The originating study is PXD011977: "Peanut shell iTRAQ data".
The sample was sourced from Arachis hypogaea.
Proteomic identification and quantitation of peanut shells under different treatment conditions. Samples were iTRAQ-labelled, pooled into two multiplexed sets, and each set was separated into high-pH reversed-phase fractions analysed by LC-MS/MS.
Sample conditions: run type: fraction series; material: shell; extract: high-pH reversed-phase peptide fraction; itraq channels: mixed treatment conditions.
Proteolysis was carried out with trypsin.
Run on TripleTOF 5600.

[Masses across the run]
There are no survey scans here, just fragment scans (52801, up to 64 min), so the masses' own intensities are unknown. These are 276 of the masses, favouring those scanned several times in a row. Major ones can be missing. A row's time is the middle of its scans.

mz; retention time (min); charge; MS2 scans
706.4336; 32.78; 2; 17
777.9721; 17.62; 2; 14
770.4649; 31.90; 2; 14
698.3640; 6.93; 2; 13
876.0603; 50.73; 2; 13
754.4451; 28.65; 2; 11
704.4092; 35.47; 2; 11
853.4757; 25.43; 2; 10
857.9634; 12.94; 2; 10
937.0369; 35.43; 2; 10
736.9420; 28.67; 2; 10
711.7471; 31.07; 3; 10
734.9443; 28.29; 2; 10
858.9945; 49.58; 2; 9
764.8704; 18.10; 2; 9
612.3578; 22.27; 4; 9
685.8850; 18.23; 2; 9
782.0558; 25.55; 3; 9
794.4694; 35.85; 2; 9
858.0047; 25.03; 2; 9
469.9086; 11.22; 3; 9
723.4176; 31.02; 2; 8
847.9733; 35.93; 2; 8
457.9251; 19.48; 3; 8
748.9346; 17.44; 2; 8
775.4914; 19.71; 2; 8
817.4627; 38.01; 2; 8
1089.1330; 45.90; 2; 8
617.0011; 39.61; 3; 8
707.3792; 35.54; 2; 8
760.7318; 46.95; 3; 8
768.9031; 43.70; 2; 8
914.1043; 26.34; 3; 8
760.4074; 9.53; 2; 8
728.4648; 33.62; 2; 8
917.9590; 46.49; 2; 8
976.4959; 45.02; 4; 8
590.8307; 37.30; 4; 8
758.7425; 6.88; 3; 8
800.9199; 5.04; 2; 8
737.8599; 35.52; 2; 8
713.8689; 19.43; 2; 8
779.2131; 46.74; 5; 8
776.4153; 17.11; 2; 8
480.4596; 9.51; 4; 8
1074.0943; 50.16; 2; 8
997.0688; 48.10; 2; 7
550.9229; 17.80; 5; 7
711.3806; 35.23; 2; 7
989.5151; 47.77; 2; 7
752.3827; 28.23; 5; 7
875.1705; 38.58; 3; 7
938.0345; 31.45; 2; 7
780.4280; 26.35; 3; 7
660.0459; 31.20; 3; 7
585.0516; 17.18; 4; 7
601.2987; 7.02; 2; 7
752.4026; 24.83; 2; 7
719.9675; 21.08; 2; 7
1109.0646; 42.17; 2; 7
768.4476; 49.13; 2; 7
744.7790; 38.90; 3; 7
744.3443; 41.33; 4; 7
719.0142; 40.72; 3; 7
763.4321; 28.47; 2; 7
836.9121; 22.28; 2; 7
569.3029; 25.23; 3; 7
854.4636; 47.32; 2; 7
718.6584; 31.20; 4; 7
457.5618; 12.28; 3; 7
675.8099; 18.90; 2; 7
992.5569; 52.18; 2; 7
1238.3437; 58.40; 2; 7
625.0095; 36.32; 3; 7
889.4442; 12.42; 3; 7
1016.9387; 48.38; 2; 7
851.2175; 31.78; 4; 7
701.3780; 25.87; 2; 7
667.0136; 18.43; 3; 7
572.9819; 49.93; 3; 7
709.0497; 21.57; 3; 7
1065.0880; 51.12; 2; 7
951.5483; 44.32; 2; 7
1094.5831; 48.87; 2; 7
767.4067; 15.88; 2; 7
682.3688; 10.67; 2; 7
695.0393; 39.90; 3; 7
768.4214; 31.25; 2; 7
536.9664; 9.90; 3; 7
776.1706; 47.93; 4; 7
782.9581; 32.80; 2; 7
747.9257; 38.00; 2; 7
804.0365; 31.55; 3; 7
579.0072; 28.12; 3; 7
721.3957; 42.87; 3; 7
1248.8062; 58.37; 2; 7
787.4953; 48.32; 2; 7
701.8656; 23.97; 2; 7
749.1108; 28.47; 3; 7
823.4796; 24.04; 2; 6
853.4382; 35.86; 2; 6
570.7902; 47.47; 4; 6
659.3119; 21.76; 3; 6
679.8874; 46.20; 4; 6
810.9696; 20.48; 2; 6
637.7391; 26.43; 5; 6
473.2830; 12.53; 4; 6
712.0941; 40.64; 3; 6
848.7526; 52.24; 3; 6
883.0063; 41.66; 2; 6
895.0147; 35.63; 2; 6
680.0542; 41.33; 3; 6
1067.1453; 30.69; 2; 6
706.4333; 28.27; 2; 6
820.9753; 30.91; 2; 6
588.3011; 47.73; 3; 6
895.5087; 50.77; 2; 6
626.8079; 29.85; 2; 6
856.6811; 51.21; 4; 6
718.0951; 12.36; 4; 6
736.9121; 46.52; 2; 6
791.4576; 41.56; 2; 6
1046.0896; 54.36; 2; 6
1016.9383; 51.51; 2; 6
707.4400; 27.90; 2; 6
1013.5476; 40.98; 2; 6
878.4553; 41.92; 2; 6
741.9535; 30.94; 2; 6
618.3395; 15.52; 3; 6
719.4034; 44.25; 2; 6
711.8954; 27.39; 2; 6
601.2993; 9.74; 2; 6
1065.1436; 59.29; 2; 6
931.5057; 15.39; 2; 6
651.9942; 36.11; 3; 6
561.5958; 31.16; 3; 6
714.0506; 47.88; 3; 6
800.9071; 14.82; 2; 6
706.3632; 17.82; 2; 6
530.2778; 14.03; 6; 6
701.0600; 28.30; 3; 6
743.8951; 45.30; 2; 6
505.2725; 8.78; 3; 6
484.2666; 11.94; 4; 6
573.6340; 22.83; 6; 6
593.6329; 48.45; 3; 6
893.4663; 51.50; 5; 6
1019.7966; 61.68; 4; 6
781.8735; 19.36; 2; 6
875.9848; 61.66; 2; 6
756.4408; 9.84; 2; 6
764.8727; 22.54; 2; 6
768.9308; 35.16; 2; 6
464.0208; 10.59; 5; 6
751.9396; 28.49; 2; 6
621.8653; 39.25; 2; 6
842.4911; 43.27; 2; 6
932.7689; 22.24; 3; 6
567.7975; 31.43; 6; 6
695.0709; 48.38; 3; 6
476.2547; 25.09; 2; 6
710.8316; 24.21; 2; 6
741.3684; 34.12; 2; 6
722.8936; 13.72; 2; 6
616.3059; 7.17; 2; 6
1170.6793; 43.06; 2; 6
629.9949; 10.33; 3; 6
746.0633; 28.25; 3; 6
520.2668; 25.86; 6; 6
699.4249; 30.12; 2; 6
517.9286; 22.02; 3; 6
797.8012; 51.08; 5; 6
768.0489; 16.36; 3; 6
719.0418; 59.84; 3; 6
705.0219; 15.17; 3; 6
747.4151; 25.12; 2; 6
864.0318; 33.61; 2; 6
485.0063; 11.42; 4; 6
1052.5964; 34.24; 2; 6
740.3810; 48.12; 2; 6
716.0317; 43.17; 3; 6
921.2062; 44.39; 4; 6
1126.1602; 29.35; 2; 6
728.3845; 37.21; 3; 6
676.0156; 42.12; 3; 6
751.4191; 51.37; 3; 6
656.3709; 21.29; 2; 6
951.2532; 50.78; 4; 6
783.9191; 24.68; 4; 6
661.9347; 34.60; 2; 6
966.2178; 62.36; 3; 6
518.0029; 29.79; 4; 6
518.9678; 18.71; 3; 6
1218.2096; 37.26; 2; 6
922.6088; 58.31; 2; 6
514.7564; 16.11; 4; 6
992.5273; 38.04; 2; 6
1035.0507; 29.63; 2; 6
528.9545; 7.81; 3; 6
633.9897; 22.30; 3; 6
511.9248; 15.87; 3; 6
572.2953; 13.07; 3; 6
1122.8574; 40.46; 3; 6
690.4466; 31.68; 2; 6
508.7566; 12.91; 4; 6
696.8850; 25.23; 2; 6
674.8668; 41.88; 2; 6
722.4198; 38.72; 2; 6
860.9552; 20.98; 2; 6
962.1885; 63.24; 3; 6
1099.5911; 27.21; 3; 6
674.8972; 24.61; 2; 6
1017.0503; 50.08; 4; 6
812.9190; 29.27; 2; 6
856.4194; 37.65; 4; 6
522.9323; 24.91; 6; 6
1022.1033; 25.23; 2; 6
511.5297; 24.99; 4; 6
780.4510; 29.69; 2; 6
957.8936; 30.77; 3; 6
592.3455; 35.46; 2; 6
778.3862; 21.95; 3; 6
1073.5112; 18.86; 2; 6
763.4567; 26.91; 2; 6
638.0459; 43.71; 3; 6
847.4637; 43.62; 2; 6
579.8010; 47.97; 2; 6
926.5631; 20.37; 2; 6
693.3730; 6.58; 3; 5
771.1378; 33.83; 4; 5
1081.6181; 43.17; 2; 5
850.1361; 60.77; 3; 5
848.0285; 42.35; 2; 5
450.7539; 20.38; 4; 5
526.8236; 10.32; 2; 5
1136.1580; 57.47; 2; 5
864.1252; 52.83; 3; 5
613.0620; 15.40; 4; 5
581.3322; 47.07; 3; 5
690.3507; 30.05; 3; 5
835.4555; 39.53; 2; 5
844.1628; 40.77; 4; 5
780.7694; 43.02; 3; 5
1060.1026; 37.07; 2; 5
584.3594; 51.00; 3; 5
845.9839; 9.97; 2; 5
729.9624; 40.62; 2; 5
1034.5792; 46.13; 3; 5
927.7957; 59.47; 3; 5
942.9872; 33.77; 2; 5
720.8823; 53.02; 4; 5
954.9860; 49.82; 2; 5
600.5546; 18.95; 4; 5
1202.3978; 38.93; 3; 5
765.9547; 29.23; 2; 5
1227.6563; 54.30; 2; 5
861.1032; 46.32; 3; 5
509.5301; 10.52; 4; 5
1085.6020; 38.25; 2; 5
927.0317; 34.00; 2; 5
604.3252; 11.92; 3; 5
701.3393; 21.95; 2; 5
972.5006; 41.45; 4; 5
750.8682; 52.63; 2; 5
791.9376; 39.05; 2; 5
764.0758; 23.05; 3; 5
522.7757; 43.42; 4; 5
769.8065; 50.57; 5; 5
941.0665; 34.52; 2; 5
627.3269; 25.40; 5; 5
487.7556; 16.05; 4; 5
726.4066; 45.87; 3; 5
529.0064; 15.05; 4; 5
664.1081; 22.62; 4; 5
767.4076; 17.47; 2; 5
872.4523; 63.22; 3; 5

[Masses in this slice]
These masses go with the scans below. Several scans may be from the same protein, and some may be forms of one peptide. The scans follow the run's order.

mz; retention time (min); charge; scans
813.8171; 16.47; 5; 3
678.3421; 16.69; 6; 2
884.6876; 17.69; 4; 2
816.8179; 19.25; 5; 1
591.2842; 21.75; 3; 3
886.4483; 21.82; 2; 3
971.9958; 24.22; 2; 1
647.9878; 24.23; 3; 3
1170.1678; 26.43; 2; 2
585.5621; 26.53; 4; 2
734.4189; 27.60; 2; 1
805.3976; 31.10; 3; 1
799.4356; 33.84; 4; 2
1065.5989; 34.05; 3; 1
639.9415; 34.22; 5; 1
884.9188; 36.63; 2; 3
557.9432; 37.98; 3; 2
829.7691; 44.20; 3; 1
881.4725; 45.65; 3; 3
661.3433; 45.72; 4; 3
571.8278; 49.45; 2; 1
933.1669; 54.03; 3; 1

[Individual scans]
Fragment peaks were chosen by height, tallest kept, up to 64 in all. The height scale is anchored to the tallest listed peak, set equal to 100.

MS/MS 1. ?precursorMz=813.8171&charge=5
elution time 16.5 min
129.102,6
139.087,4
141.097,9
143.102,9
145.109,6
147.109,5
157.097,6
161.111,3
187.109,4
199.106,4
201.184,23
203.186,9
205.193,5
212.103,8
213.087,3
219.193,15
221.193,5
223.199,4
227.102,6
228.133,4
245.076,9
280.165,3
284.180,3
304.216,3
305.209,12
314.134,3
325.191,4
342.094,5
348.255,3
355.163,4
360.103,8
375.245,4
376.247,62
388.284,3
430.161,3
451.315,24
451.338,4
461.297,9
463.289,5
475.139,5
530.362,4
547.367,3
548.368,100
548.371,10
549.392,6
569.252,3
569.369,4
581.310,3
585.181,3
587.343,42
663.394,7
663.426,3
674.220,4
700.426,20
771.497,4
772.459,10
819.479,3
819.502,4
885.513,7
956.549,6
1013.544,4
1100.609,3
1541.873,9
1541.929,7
Proposed sequence: [+304.2054]-APNLANAGPK[+304.2054]PESSSVAQDDEDVDETGVDPK[+304.2054]
Est. probability: 0.90
Source protein: NAC-A/B domain-containing protein (Ahy_A06g028770, A0A444YQD3)
Fragment ions: 305.209 [tag ion], 314.134 [internal PES], 342.094 [internal DDE-H2O], 348.255 [a1], 360.103 [internal DDE], 376.247 [b1], 451.315 [y1], 530.362 [y2-H2O], 548.371 [y2], 587.343 [b3], 663.394 [y3], 700.426 [b4], 819.479 [y5], 885.513 [b6], 956.549 [b7], 1100.609 [b17++]

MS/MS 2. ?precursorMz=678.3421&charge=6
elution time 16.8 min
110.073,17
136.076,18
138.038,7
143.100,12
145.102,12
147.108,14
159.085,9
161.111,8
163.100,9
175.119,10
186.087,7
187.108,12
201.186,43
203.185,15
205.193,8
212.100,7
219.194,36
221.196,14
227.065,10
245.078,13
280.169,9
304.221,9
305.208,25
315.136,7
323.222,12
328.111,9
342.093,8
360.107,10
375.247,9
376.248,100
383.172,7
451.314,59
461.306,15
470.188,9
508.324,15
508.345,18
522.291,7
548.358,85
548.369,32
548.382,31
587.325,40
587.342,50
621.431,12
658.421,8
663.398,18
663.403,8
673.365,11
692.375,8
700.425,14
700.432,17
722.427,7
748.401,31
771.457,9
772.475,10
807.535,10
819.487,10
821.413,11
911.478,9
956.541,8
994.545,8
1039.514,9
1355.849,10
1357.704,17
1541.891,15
The same neutral mass as scan 1, at another charge and at about the same time. Recurring here: that scan's b1, b3, b4, b7, y1, y2, y3 and y5.
Proposed sequence: [+304.2054]-APNLANAGPK[+304.2054]PESSSVAQDDEDVDETGVDPK[+304.2054]
Est. probability: 0.90
Source protein: NAC-A/B domain-containing protein (Ahy_A06g028770, A0A444YQD3)
Fragment ions: 305.208 [tag ion], 376.248 [b1], 451.314 [y1], 548.369 [y2], 587.342 [b3], 663.398 [y3], 700.432 [b4], 771.457 [b5], 819.487 [y5], 956.541 [b7]

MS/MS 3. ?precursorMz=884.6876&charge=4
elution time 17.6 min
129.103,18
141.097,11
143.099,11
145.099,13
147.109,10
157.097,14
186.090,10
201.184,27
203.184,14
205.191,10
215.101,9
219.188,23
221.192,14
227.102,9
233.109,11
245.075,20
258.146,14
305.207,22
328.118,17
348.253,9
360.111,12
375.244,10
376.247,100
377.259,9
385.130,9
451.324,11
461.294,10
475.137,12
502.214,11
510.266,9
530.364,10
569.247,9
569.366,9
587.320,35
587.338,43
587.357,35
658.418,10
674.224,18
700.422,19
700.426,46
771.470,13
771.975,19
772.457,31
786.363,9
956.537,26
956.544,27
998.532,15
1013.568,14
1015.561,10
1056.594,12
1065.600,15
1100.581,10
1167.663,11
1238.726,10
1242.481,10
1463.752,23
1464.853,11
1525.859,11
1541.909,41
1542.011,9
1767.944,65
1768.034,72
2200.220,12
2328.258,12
Compared with scan 2, this peptide measures about 529.29 Da lighter. Recurring here: scan 2's b1, b3, b4, b5 and b7.
Proposed sequence: [+304.2054]-APNLANAGPK[+304.2054]PESSSVAQDDEDVDETGVD
Est. probability: 0.90
Source protein: NAC-A/B domain-containing protein (Ahy_A06g028770, A0A444YQD3)
Fragment ions: 215.101 [y2-H2O], 233.109 [y2], 258.146 [internal SVA], 348.253 [a1], 376.247 [b1], 502.214 [y5-H2O], 510.266 [internal PNLAN], 587.338 [b3], 658.418 [internal AGPK[+304.2054]], 700.426 [b4], 771.470 [b5], 771.975 [b10++], 956.544 [b7], 1013.568 [b8], 1015.561 [b15++], 1056.594 [b16-NH3++], 2200.220 [b17], 2328.258 [b18]

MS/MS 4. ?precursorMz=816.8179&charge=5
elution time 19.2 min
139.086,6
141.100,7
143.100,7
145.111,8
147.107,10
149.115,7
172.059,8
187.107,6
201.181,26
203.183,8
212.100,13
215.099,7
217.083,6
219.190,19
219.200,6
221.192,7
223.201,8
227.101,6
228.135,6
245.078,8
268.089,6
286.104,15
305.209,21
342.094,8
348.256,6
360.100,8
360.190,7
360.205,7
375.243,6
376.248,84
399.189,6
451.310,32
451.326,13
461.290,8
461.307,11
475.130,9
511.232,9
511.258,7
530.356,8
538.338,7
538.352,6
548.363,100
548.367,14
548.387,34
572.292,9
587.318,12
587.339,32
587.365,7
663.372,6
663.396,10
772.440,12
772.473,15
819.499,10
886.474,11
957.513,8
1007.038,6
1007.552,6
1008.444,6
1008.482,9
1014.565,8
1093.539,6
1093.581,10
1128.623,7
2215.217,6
Proposed sequence: [+304.2054]-APNLAN[+0.9840]AGPK[+304.2054]PESSSIAQDDEDVDETGVDPK[+304.2054]
Est. probability: 0.75
Source protein: a variant or close relative of NAC-A/B domain-containing protein (Ahy_A06g028770, A0A444YQD3), if the peptide is right
Fragment ions: 305.209 [tag ion], 342.094 [internal DDE-H2O], 348.256 [a1], 360.100 [internal DDE], 376.248 [b1], 451.326 [y1], 475.130 [internal DDED], 530.356 [y2-H2O], 548.367 [y2], 587.339 [b3], 663.396 [y3], 819.499 [y5], 957.513 [b7], 1007.038 [b15-H2O++], 1007.552 [b15-NH3++], 1014.565 [b8], 1093.581 [b9-H2O], 2215.217 [b17]

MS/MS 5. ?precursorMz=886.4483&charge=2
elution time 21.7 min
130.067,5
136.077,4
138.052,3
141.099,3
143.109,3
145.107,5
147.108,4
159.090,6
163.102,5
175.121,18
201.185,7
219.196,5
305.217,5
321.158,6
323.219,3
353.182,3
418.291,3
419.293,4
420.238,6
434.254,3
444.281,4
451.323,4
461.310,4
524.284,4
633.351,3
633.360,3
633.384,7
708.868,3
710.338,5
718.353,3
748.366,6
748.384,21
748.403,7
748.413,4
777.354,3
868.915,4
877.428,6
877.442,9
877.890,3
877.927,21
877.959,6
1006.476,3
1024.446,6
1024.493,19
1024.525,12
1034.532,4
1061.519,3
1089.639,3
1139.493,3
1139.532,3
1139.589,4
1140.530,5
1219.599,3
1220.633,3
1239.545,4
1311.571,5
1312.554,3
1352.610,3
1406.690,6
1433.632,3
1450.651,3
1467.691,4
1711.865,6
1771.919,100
Proposed sequence: [+304.2054]-RGDDQWWSVYR
Est. probability: 0.99
Source protein: Dipeptidylpeptidase IV N-terminal domain-containing protein (Ahy_A08g038268, A0A445BT13)
Fragment ions: 136.077 [imm. Y], 159.090 [imm. W], 175.121 [y1], 321.158 [y2-NH3], 461.310 [b1], 524.284 [y4], 633.360 [b3], 748.384 [b4], 877.442 [p-H2O++], 877.927 [p-NH3++], 1006.476 [y7-H2O], 1024.493 [y7], 1139.532 [y8], 1311.571 [y10]

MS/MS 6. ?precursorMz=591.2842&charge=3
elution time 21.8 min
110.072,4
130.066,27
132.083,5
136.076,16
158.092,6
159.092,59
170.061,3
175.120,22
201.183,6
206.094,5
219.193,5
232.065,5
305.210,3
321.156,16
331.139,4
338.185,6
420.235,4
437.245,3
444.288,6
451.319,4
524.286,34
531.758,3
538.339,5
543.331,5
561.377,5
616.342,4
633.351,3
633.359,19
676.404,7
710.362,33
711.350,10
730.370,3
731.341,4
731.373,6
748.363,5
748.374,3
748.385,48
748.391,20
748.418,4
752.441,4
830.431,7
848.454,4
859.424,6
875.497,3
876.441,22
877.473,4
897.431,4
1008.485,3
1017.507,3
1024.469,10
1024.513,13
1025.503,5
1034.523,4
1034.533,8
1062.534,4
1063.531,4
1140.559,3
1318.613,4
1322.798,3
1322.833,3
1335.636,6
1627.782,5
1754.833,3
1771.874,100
Same neutral mass as scan 5, at another charge and at about the same time. Shared peaks include scan 5's b3, b4, y1, y4 and y7.
Proposed sequence: [+304.2054]-RGDDQWWSVYR
Est. probability: 0.99
Source protein: Dipeptidylpeptidase IV N-terminal domain-containing protein (Ahy_A08g038268, A0A445BT13)
Fragment ions: 136.076 [imm. Y], 158.092 [y1-NH3], 159.092 [imm. W], 175.120 [y1], 305.210 [tag ion], 321.156 [y2-NH3], 338.185 [y2], 437.245 [y3], 524.286 [y4], 531.758 [b6++], 616.342 [b3-NH3], 633.359 [b3], 710.362 [y5], 730.370 [b4-H2O], 731.373 [b4-NH3], 748.391 [b4], 848.454 [a5], 859.424 [b5-NH3], 876.441 [b5], 1024.513 [y7], 1034.533 [a6], 1062.534 [b6], 1063.531 [b6 isotope], 1318.613 [b8-NH3], 1335.636 [b8], 1771.874 [p]

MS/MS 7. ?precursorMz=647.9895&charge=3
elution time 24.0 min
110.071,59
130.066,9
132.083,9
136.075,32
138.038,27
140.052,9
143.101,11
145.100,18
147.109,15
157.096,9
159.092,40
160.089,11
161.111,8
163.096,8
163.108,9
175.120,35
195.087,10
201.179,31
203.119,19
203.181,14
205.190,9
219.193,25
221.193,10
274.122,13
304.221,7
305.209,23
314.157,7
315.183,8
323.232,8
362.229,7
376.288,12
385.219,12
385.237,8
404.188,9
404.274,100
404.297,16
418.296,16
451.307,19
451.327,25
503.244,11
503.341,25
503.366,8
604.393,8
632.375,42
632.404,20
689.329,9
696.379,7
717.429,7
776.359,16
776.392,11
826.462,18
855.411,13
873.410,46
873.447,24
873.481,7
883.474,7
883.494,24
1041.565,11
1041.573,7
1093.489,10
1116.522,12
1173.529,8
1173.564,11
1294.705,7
Proposed sequence: [+304.2054]-VVEHGGWPSWVNDR
Est. probability: 0.99
Source protein: Dipeptidylpeptidase IV N-terminal domain-containing protein (Ahy_A08g038268, A0A445BT13)
Fragment ions: 110.071 [imm. H], 159.092 [imm. W], 175.120 [y1], 195.087 [internal HG], 305.209 [tag ion], 376.288 [a1], 385.219 [b4++], 404.188 [y3], 404.274 [b1], 503.244 [y4], 503.341 [b2], 604.393 [a3], 632.404 [b3], 689.329 [y5], 776.359 [y6], 826.462 [b5], 855.411 [y7-H2O], 873.410 [y7], 883.494 [b6], 1116.522 [y9], 1173.529 [y10]

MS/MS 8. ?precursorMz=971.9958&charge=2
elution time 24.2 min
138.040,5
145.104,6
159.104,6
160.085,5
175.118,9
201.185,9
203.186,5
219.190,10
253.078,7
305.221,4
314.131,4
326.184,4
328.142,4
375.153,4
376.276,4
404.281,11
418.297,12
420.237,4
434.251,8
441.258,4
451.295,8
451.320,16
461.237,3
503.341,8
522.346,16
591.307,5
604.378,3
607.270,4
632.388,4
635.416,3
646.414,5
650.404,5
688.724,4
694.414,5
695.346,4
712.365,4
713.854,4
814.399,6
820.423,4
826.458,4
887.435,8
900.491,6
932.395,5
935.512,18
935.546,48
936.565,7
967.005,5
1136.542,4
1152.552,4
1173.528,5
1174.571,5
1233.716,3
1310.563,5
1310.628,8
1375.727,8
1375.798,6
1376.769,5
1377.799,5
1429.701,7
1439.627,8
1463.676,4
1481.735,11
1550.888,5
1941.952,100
Proposed sequence: [+304.2054]-VVEHGGWPSWVNDR picked at isotope +1
Est. probability: 0.65
Source protein: Dipeptidylpeptidase IV N-terminal domain-containing protein (Ahy_A08g038268, A0A445BT13), if the peptide is right
Fragment ions: 175.118 [y1], 376.276 [a1], 404.281 [b1], 503.341 [b2], 632.388 [b3], 826.458 [b5], 1173.528 [y10], 1310.628 [y11], 1439.627 [y12]

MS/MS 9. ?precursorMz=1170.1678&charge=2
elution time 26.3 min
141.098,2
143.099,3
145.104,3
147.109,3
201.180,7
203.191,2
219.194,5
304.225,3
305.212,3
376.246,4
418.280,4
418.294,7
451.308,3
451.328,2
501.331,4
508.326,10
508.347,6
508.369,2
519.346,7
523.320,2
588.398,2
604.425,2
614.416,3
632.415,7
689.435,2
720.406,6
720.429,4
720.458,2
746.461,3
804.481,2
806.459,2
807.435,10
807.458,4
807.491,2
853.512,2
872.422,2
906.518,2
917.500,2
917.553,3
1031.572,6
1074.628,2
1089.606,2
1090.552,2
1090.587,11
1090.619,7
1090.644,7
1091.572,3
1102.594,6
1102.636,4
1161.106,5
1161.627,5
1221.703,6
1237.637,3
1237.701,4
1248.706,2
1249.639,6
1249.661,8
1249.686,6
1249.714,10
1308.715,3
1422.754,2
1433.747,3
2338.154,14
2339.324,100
Proposed sequence: [+304.2054]-LTLGGGNNAFPSVSPDGK[+304.2054]
Est. probability: 0.99
Source protein: Dipeptidylpeptidase IV N-terminal domain-containing protein (Ahy_A08g038268, A0A445BT13)
Fragment ions: 305.212 [tag ion], 418.294 [b1], 501.331 [b2-H2O], 508.347 [y2], 519.346 [b2], 604.425 [a3], 614.416 [b3-H2O], 720.429 [y4], 746.461 [b5], 807.458 [y5], 906.518 [y6], 917.553 [b7], 1031.572 [b8], 1074.628 [a9], 1090.619 [y8], 1102.636 [b9], 1161.627 [p-NH3++], 1249.686 [b10], 1308.715 [y10], 1422.754 [y11], 1433.747 [b12]

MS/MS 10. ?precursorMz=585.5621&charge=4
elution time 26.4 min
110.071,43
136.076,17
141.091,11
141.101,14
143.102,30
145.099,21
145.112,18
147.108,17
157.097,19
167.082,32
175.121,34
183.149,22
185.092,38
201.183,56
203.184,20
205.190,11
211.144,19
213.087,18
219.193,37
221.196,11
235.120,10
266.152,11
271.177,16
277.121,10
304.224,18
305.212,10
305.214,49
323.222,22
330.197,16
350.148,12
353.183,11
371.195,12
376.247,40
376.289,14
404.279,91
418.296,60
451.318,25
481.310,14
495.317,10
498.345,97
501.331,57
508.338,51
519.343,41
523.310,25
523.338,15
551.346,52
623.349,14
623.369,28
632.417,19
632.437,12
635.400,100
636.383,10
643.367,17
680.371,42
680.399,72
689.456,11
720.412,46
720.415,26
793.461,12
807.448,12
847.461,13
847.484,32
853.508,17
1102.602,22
Same neutral mass as scan 9, in a different charge state and at about the same time. Recurring here: scan 9's b1, b2, y2, y4 and y5.
Proposed sequence: [+304.2054]-LTLGGGNNAFPSVSPDGK[+304.2054]
Est. probability: 0.99
Source protein: Dipeptidylpeptidase IV N-terminal domain-containing protein (Ahy_A08g038268, A0A445BT13)
Fragment ions: 305.212 [tag ion], 418.296 [b1], 451.318 [y1], 501.331 [b2-H2O], 508.338 [y2], 519.343 [b2], 623.369 [y3], 632.437 [b3], 689.456 [b4], 720.415 [y4], 807.448 [y5], 1102.602 [b9]

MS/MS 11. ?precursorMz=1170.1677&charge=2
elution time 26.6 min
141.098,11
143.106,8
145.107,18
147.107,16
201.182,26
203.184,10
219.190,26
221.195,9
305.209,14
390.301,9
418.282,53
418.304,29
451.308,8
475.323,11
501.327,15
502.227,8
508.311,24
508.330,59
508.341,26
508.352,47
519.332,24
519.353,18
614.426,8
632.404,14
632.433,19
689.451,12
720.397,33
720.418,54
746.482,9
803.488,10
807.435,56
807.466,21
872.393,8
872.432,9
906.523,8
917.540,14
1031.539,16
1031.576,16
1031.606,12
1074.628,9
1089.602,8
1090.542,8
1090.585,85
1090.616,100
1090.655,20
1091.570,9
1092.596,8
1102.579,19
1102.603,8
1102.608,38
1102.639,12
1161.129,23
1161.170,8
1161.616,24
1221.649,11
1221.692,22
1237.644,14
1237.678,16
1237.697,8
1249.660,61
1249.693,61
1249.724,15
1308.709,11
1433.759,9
Same precursor as scan 9 and at about the same time. Shared peaks include scan 9's b10, b12, y2, y4, y5, y6, y8 and y10.
Proposed sequence: [+304.2054]-LTLGGGNNAFPSVSPDGK[+304.2054]
Est. probability: 0.99
Source protein: Dipeptidylpeptidase IV N-terminal domain-containing protein (Ahy_A08g038268, A0A445BT13)
Fragment ions: 390.301 [a1], 418.304 [b1], 501.327 [b2-H2O], 508.341 [y2], 519.353 [b2], 614.426 [b3-H2O], 632.433 [b3], 689.451 [b4], 720.418 [y4], 746.482 [b5], 803.488 [b6], 807.466 [y5], 906.523 [y6], 917.540 [b7], 1031.576 [b8], 1074.628 [a9], 1090.616 [y8], 1102.608 [b9], 1161.129 [p-H2O++], 1161.616 [p-NH3++], 1221.692 [a10], 1237.678 [y9], 1249.693 [b10], 1308.709 [y10], 1433.759 [b12]

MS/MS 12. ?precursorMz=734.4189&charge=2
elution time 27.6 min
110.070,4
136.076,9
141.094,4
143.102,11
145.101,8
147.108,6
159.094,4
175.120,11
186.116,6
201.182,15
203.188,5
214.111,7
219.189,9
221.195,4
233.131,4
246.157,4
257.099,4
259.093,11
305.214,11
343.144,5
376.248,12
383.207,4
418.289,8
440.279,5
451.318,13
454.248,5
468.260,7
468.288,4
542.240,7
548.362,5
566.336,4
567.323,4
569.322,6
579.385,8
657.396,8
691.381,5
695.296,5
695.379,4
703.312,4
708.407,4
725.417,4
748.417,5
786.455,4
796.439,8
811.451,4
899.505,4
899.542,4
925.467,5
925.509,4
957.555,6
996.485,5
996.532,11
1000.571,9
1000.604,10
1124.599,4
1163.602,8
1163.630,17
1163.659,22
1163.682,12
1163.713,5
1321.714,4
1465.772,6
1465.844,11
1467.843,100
Proposed sequence: [+304.2054]-YTLEINALAR
Est. probability: 0.90
Source protein: a variant or close relative of Lipoxygenase (Ahy_B09g095305, A0A444XDE6)
Fragment ions: 136.076 [imm. Y], 175.120 [y1], 246.157 [y2], 305.214 [tag ion], 440.279 [a1], 569.322 [b2], 657.396 [y6], 725.417 [p-H2O++], 786.455 [y7], 811.451 [b4], 899.542 [y8], 1000.571 [y9], 1467.843 [p]

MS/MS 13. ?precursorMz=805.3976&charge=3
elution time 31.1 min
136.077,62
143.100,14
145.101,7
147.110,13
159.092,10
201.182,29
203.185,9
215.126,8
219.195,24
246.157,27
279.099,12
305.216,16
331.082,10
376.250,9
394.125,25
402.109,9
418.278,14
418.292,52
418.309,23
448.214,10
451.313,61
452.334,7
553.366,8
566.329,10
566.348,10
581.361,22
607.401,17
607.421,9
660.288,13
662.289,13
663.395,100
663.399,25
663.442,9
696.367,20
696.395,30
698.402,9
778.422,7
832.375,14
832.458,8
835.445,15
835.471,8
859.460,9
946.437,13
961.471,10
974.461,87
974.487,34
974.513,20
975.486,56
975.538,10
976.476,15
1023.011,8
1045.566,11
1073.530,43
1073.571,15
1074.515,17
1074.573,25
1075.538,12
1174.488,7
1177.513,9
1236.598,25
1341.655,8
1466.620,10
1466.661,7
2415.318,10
Proposed sequence: [+304.2054]-IYDYDVYN[+0.9840]DLGDPDK[+304.2054]
Est. probability: 0.90
Source protein: Lipoxygenase (Ahy_B09g095305, A0A444XDE6)
Fragment ions: 136.077 [imm. Y], 394.125 [internal DYD], 418.292 [b1], 451.313 [y1], 553.366 [a2], 566.348 [y2], 581.361 [b2], 663.399 [y3], 696.395 [b3], 778.422 [y4], 835.445 [y5], 859.460 [b4], 974.487 [b5], 1045.566 [y7-H2O], 1073.530 [b6], 1236.598 [b7], 1341.655 [y9], 1466.661 [b9]

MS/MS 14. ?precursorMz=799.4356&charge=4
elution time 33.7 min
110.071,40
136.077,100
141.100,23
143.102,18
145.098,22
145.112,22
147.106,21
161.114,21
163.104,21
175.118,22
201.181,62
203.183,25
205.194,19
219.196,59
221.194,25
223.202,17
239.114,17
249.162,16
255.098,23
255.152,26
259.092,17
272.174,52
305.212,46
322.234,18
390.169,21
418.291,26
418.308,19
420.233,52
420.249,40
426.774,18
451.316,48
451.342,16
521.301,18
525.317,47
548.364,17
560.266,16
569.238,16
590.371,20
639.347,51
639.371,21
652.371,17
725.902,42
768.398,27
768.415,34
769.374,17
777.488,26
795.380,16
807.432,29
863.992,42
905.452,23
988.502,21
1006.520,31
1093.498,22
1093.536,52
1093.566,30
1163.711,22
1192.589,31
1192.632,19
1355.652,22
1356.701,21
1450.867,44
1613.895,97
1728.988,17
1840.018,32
Proposed sequence: [+304.2054]-DK[+304.2054]PTLTGEYLIYVSTHENPGVPR
Est. probability: 0.99
Source protein: Dipeptidylpeptidase IV N-terminal domain-containing protein (Ahy_A08g038268, A0A445BT13)
Fragment ions: 110.071 [imm. H], 136.077 [imm. Y], 175.118 [y1], 272.174 [y2], 305.212 [tag ion], 420.233 [b1], 426.774 [b2++], 525.317 [y5], 639.347 [y6], 768.398 [y7], 863.992 [b10++], 905.452 [y8], 988.502 [y9-H2O], 1006.520 [y9], 1093.536 [y10], 1163.711 [b5], 1192.589 [y11], 1355.652 [y12], 1613.895 [b9]

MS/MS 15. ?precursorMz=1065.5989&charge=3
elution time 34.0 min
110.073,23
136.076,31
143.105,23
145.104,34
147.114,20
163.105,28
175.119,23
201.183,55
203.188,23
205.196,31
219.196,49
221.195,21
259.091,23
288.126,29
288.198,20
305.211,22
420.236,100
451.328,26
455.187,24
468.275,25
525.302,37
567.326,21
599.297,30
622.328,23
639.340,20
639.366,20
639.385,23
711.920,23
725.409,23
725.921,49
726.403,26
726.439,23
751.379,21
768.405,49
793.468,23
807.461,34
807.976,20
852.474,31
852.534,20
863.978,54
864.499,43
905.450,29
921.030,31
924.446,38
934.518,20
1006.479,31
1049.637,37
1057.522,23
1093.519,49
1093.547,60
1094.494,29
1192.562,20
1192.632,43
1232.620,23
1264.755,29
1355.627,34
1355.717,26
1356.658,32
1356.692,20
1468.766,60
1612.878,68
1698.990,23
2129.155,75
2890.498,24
The same neutral mass as scan 14, at another charge and at about the same time. Shared peaks include that scan's b1, y1, y7, y8 and y10.
Proposed sequence: [+304.2054]-DK[+304.2054]PTLTGEYLIYVSTHENPGVPR
Est. probability: 0.99
Source protein: Dipeptidylpeptidase IV N-terminal domain-containing protein (Ahy_A08g038268, A0A445BT13)
Fragment ions: 110.073 [imm. H], 136.076 [imm. Y], 175.119 [y1], 305.211 [tag ion], 420.236 [b1], 455.187 [internal STHE], 622.328 [y6-NH3], 639.366 [y6], 725.921 [b8++], 751.379 [y7-NH3], 768.405 [y7], 807.461 [b9++], 852.534 [b2], 905.450 [y8], 1093.547 [y10], 1264.755 [b6], 1468.766 [y13]

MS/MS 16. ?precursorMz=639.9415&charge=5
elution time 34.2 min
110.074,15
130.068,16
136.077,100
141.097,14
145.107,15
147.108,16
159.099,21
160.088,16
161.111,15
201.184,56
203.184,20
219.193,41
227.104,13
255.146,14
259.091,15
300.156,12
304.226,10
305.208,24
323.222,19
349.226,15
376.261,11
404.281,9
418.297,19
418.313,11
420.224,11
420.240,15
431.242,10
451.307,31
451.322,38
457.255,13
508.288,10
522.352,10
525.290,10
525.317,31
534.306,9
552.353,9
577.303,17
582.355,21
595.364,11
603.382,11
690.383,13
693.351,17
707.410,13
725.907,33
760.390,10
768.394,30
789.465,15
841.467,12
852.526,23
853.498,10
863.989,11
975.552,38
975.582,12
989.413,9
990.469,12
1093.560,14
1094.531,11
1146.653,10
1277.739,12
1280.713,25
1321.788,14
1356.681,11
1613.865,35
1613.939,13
Proposed sequence: [+304.2054]-DK[+304.2054]PTLTGEYLIYVSTHENPGVPR picked at isotope +1
Est. probability: 0.25
Other candidates: [+304.2054]-DK[+304.2054]PTLTGEYLIYVSTHEN[+0.9840]PGVPR (0.05)
Either deamidation, or the instrument picked a heavier isotope.
Source protein: Dipeptidylpeptidase IV N-terminal domain-containing protein (Ahy_A08g038268, A0A445BT13), if the peptide is right
Fragment ions, assuming the first: 110.074 [imm. H], 136.077 [imm. Y], 255.146 [y2-NH3], 305.208 [tag ion], 420.240 [b1], 508.288 [y5-NH3], 525.317 [y5], 582.355 [b5++], 725.907 [b8++], 768.394 [y7], 852.526 [b2], 863.989 [b10++], 1093.560 [y10], 1321.788 [b7], 1613.865 [b9]

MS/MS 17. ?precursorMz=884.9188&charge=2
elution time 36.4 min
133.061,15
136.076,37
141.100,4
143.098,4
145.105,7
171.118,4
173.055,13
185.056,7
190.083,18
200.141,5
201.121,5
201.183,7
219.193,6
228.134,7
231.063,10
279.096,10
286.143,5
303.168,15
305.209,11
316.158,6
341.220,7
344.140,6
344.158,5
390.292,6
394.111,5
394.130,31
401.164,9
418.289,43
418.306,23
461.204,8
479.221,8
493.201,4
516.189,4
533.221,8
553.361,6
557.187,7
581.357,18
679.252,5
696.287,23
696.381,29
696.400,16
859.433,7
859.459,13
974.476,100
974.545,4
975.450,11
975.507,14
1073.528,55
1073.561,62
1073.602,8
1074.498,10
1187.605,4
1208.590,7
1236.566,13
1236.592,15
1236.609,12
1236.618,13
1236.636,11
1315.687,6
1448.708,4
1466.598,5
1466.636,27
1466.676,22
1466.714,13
Relative to scan 13, the neutral mass is about 645.35 Da lighter. Recurring here: scan 13's b1, b2, b3, b4, b5 and b7.
Proposed sequence: [+304.2054]-IYDYDVYNDLGD
Est. probability: 0.99
Source protein: Lipoxygenase (Ahy_B09g095305, A0A444XDE6)
Fragment ions: 136.076 [imm. Y], 173.055 [y2-H2O], 279.096 [internal YD], 286.143 [y3-H2O], 401.164 [y4-H2O], 418.289 [b1], 516.189 [y5-NH3], 533.221 [y5], 553.361 [a2], 557.187 [internal YDYD], 581.357 [b2], 679.252 [y6-NH3], 696.287 [y6], 696.381 [b3], 859.459 [b4], 974.476 [b5], 1073.561 [b6], 1236.609 [b7]

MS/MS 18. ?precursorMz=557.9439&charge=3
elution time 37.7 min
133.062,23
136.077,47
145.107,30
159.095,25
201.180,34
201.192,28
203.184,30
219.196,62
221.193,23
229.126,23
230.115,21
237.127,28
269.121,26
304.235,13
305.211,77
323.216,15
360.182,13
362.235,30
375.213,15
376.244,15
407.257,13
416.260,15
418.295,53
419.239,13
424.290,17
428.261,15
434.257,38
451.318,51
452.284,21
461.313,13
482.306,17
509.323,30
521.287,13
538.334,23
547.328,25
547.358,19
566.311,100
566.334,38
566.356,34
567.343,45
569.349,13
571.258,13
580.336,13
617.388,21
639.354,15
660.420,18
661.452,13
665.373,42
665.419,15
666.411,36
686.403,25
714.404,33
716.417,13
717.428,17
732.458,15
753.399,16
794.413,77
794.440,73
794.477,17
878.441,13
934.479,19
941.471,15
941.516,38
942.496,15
Proposed sequence: unidentified

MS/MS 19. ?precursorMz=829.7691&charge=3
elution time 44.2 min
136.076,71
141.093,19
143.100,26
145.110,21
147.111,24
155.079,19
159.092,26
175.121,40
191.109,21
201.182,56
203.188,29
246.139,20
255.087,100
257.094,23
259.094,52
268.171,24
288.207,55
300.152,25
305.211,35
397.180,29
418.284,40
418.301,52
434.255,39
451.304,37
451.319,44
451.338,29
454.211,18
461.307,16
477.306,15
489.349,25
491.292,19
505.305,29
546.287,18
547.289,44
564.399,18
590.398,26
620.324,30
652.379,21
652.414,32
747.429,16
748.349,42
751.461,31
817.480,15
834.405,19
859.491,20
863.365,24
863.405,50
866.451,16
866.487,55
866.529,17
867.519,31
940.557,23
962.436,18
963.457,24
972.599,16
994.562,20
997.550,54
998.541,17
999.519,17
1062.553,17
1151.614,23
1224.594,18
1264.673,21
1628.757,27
Proposed sequence: [+304.2054]-IAYVDMPGIYVVNSDGSNLR
Est. probability: 0.90
Source protein: Dipeptidylpeptidase IV N-terminal domain-containing protein (Ahy_A08g038268, A0A445BT13)
Fragment ions: 136.076 [imm. Y], 175.121 [y1], 288.207 [y2], 418.301 [b1], 652.414 [b3], 748.349 [y7], 751.461 [b4], 866.487 [b5], 997.550 [b6], 1151.614 [b8], 1264.673 [b9]

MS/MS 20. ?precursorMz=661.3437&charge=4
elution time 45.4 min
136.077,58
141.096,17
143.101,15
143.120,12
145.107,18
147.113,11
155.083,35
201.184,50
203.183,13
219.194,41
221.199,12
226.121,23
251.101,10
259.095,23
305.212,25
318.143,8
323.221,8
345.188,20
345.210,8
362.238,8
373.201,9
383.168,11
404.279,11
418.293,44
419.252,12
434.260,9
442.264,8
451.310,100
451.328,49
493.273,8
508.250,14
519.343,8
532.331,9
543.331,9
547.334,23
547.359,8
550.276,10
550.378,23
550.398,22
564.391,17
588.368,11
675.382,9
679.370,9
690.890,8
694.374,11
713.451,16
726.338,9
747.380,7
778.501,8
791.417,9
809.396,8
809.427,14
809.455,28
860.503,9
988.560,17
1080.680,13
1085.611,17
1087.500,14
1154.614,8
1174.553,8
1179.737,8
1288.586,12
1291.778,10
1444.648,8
Proposed sequence: [+304.2054]-IEFDYDSNVGIPGAFYVK[+304.2054]
Est. probability: 0.99
Source protein: Lipoxygenase (Ahy_B09g095305, A0A444XDE6)
Fragment ions: 136.077 [imm. Y], 418.293 [b1], 451.310 [y1], 519.343 [a2], 547.334 [b2], 550.378 [y2], 713.451 [y3], 791.417 [b4-H2O], 809.427 [b4], 860.503 [y4], 988.560 [y6], 1085.611 [y7], 1087.500 [b6], 1174.553 [b7], 1288.586 [b8], 1444.648 [b10]

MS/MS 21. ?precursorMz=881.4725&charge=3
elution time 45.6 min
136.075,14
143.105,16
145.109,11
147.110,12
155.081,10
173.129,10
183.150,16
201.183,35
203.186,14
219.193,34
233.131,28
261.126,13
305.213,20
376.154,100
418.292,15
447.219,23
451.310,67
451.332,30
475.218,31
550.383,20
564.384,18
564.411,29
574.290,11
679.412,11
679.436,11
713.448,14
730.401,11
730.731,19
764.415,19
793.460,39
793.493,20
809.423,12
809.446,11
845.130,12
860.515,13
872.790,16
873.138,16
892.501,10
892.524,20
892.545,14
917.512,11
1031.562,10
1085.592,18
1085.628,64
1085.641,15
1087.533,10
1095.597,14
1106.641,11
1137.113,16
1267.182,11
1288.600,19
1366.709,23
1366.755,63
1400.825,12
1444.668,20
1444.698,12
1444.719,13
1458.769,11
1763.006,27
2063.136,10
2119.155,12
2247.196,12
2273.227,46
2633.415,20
Same neutral mass as scan 20, in a different charge state and at about the same time. The peaks in common include scan 20's b1, b4, b8, y1, y2, y3, y4 and y7.
Proposed sequence: [+304.2054]-IEFDYDSNVGIPGAFYVK[+304.2054]
Est. probability: 0.99
Source protein: Lipoxygenase (Ahy_B09g095305, A0A444XDE6)
Fragment ions: 136.075 [imm. Y], 305.213 [tag ion], 418.292 [b1], 451.310 [y1], 550.383 [y2], 713.448 [y3], 809.423 [b4], 860.515 [y4], 1085.628 [y7], 1087.533 [b6], 1288.600 [b8], 1444.698 [b10]

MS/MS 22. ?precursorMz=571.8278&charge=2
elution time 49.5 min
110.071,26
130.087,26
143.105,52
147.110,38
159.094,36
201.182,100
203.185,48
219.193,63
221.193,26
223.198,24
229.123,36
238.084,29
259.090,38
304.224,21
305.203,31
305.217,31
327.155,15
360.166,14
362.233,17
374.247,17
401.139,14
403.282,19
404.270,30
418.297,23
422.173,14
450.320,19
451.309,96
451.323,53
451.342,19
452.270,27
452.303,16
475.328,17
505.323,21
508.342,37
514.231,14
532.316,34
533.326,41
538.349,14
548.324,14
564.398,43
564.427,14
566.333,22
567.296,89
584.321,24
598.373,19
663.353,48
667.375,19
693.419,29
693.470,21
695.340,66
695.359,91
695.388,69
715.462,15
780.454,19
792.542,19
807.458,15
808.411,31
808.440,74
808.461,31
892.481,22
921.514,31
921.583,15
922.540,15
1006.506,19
Proposed sequence: unidentified

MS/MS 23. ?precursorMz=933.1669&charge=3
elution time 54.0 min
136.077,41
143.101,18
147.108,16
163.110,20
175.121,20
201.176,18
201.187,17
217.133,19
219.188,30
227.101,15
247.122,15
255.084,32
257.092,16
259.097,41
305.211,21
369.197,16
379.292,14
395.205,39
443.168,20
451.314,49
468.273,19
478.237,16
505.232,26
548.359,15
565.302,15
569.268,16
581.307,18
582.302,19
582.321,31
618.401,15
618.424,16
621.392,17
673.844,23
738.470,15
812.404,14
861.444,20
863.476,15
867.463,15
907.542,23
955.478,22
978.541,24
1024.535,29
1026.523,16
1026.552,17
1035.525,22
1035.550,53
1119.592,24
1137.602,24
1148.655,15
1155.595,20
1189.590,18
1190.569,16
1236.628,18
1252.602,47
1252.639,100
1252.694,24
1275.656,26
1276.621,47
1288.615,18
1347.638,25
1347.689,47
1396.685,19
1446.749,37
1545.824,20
Proposed sequence: [+304.2054]-SLIFSGDHDAVVPFFSTQAWIR
Est. probability: 0.90
Source protein: Serine carboxypeptidase-like (Ahy_A02g007117, A0A445EBW9)
Fragment ions: 175.121 [y1], 305.211 [tag ion], 581.307 [b8++], 618.424 [b3], 861.444 [y7], 1137.602 [y9-H2O], 1155.595 [y9], 1252.639 [y10], 1347.689 [b10], 1446.749 [b11], 1545.824 [b12]

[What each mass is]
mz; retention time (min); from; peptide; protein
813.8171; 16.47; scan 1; [+304.2054]-APNLANAGPK[+304.2054]PESSSVAQDDEDVDETGVDPK[+304.2054]; NAC-A/B domain-containing protein (A0A444YQD3)
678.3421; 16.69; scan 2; [+304.2054]-APNLANAGPK[+304.2054]PESSSVAQDDEDVDETGVDPK[+304.2054]; NAC-A/B domain-containing protein (A0A444YQD3)
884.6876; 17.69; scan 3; [+304.2054]-APNLANAGPK[+304.2054]PESSSVAQDDEDVDETGVD; NAC-A/B domain-containing protein (A0A444YQD3)
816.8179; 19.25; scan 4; [+304.2054]-APNLAN[+0.9840]AGPK[+304.2054]PESSSIAQDDEDVDETGVDPK[+304.2054] (uncertain); a variant or close relative of NAC-A/B domain-containing protein (A0A444YQD3), if the peptide is right
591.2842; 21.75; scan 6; [+304.2054]-RGDDQWWSVYR; Dipeptidylpeptidase IV N-terminal domain-containing protein (A0A445BT13)
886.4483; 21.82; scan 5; [+304.2054]-RGDDQWWSVYR; Dipeptidylpeptidase IV N-terminal domain-containing protein (A0A445BT13)
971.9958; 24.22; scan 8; [+304.2054]-VVEHGGWPSWVNDR picked at isotope +1 (uncertain); Dipeptidylpeptidase IV N-terminal domain-containing protein (A0A445BT13), if the peptide is right
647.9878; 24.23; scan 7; [+304.2054]-VVEHGGWPSWVNDR; Dipeptidylpeptidase IV N-terminal domain-containing protein (A0A445BT13)
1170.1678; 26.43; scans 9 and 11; [+304.2054]-LTLGGGNNAFPSVSPDGK[+304.2054]; Dipeptidylpeptidase IV N-terminal domain-containing protein (A0A445BT13)
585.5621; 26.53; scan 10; [+304.2054]-LTLGGGNNAFPSVSPDGK[+304.2054]; Dipeptidylpeptidase IV N-terminal domain-containing protein (A0A445BT13)
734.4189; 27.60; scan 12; [+304.2054]-YTLEINALAR; a variant or close relative of Lipoxygenase (A0A444XDE6)
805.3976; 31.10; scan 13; [+304.2054]-IYDYDVYN[+0.9840]DLGDPDK[+304.2054]; Lipoxygenase (A0A444XDE6)
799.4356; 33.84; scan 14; [+304.2054]-DK[+304.2054]PTLTGEYLIYVSTHENPGVPR; Dipeptidylpeptidase IV N-terminal domain-containing protein (A0A445BT13)
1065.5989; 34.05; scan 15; [+304.2054]-DK[+304.2054]PTLTGEYLIYVSTHENPGVPR; Dipeptidylpeptidase IV N-terminal domain-containing protein (A0A445BT13)
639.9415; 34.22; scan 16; [+304.2054]-DK[+304.2054]PTLTGEYLIYVSTHENPGVPR picked at isotope +1 (only a guess); Dipeptidylpeptidase IV N-terminal domain-containing protein (A0A445BT13), if the peptide is right
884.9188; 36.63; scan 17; [+304.2054]-IYDYDVYNDLGD; Lipoxygenase (A0A444XDE6)
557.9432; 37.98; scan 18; unlabelled; -
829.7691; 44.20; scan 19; [+304.2054]-IAYVDMPGIYVVNSDGSNLR; Dipeptidylpeptidase IV N-terminal domain-containing protein (A0A445BT13)
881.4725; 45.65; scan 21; [+304.2054]-IEFDYDSNVGIPGAFYVK[+304.2054]; Lipoxygenase (A0A444XDE6)
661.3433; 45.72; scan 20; [+304.2054]-IEFDYDSNVGIPGAFYVK[+304.2054]; Lipoxygenase (A0A444XDE6)
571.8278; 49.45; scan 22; unlabelled; -
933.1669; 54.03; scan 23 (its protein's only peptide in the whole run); [+304.2054]-SLIFSGDHDAVVPFFSTQAWIR; Serine carboxypeptidase-like (A0A445EBW9) (rests on one peptide)

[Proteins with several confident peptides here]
- Scans 1, 2 and 3: 2 peptides of NAC-A/B domain-containing protein (Ahy_A06g028770, A0A444YQD3). These scans cover residues 134-164 of its 200 residues. Scan 4 may belong here too.
- Scans 5, 6, 7, 9, 10, 11, 14, 15 and 19: 5 peptides of Dipeptidylpeptidase IV N-terminal domain-containing protein (Ahy_A08g038268, A0A445BT13). These scans cover residues 158-180, 253-266, 273-283, 420-439 and 491-508 of its 703 residues. Scans 8 and 16 may belong here too.
- Scans 12, 13, 17, 20 and 21: 4 peptides of Lipoxygenase (Ahy_B09g095305, A0A444XDE6) or of its close relatives.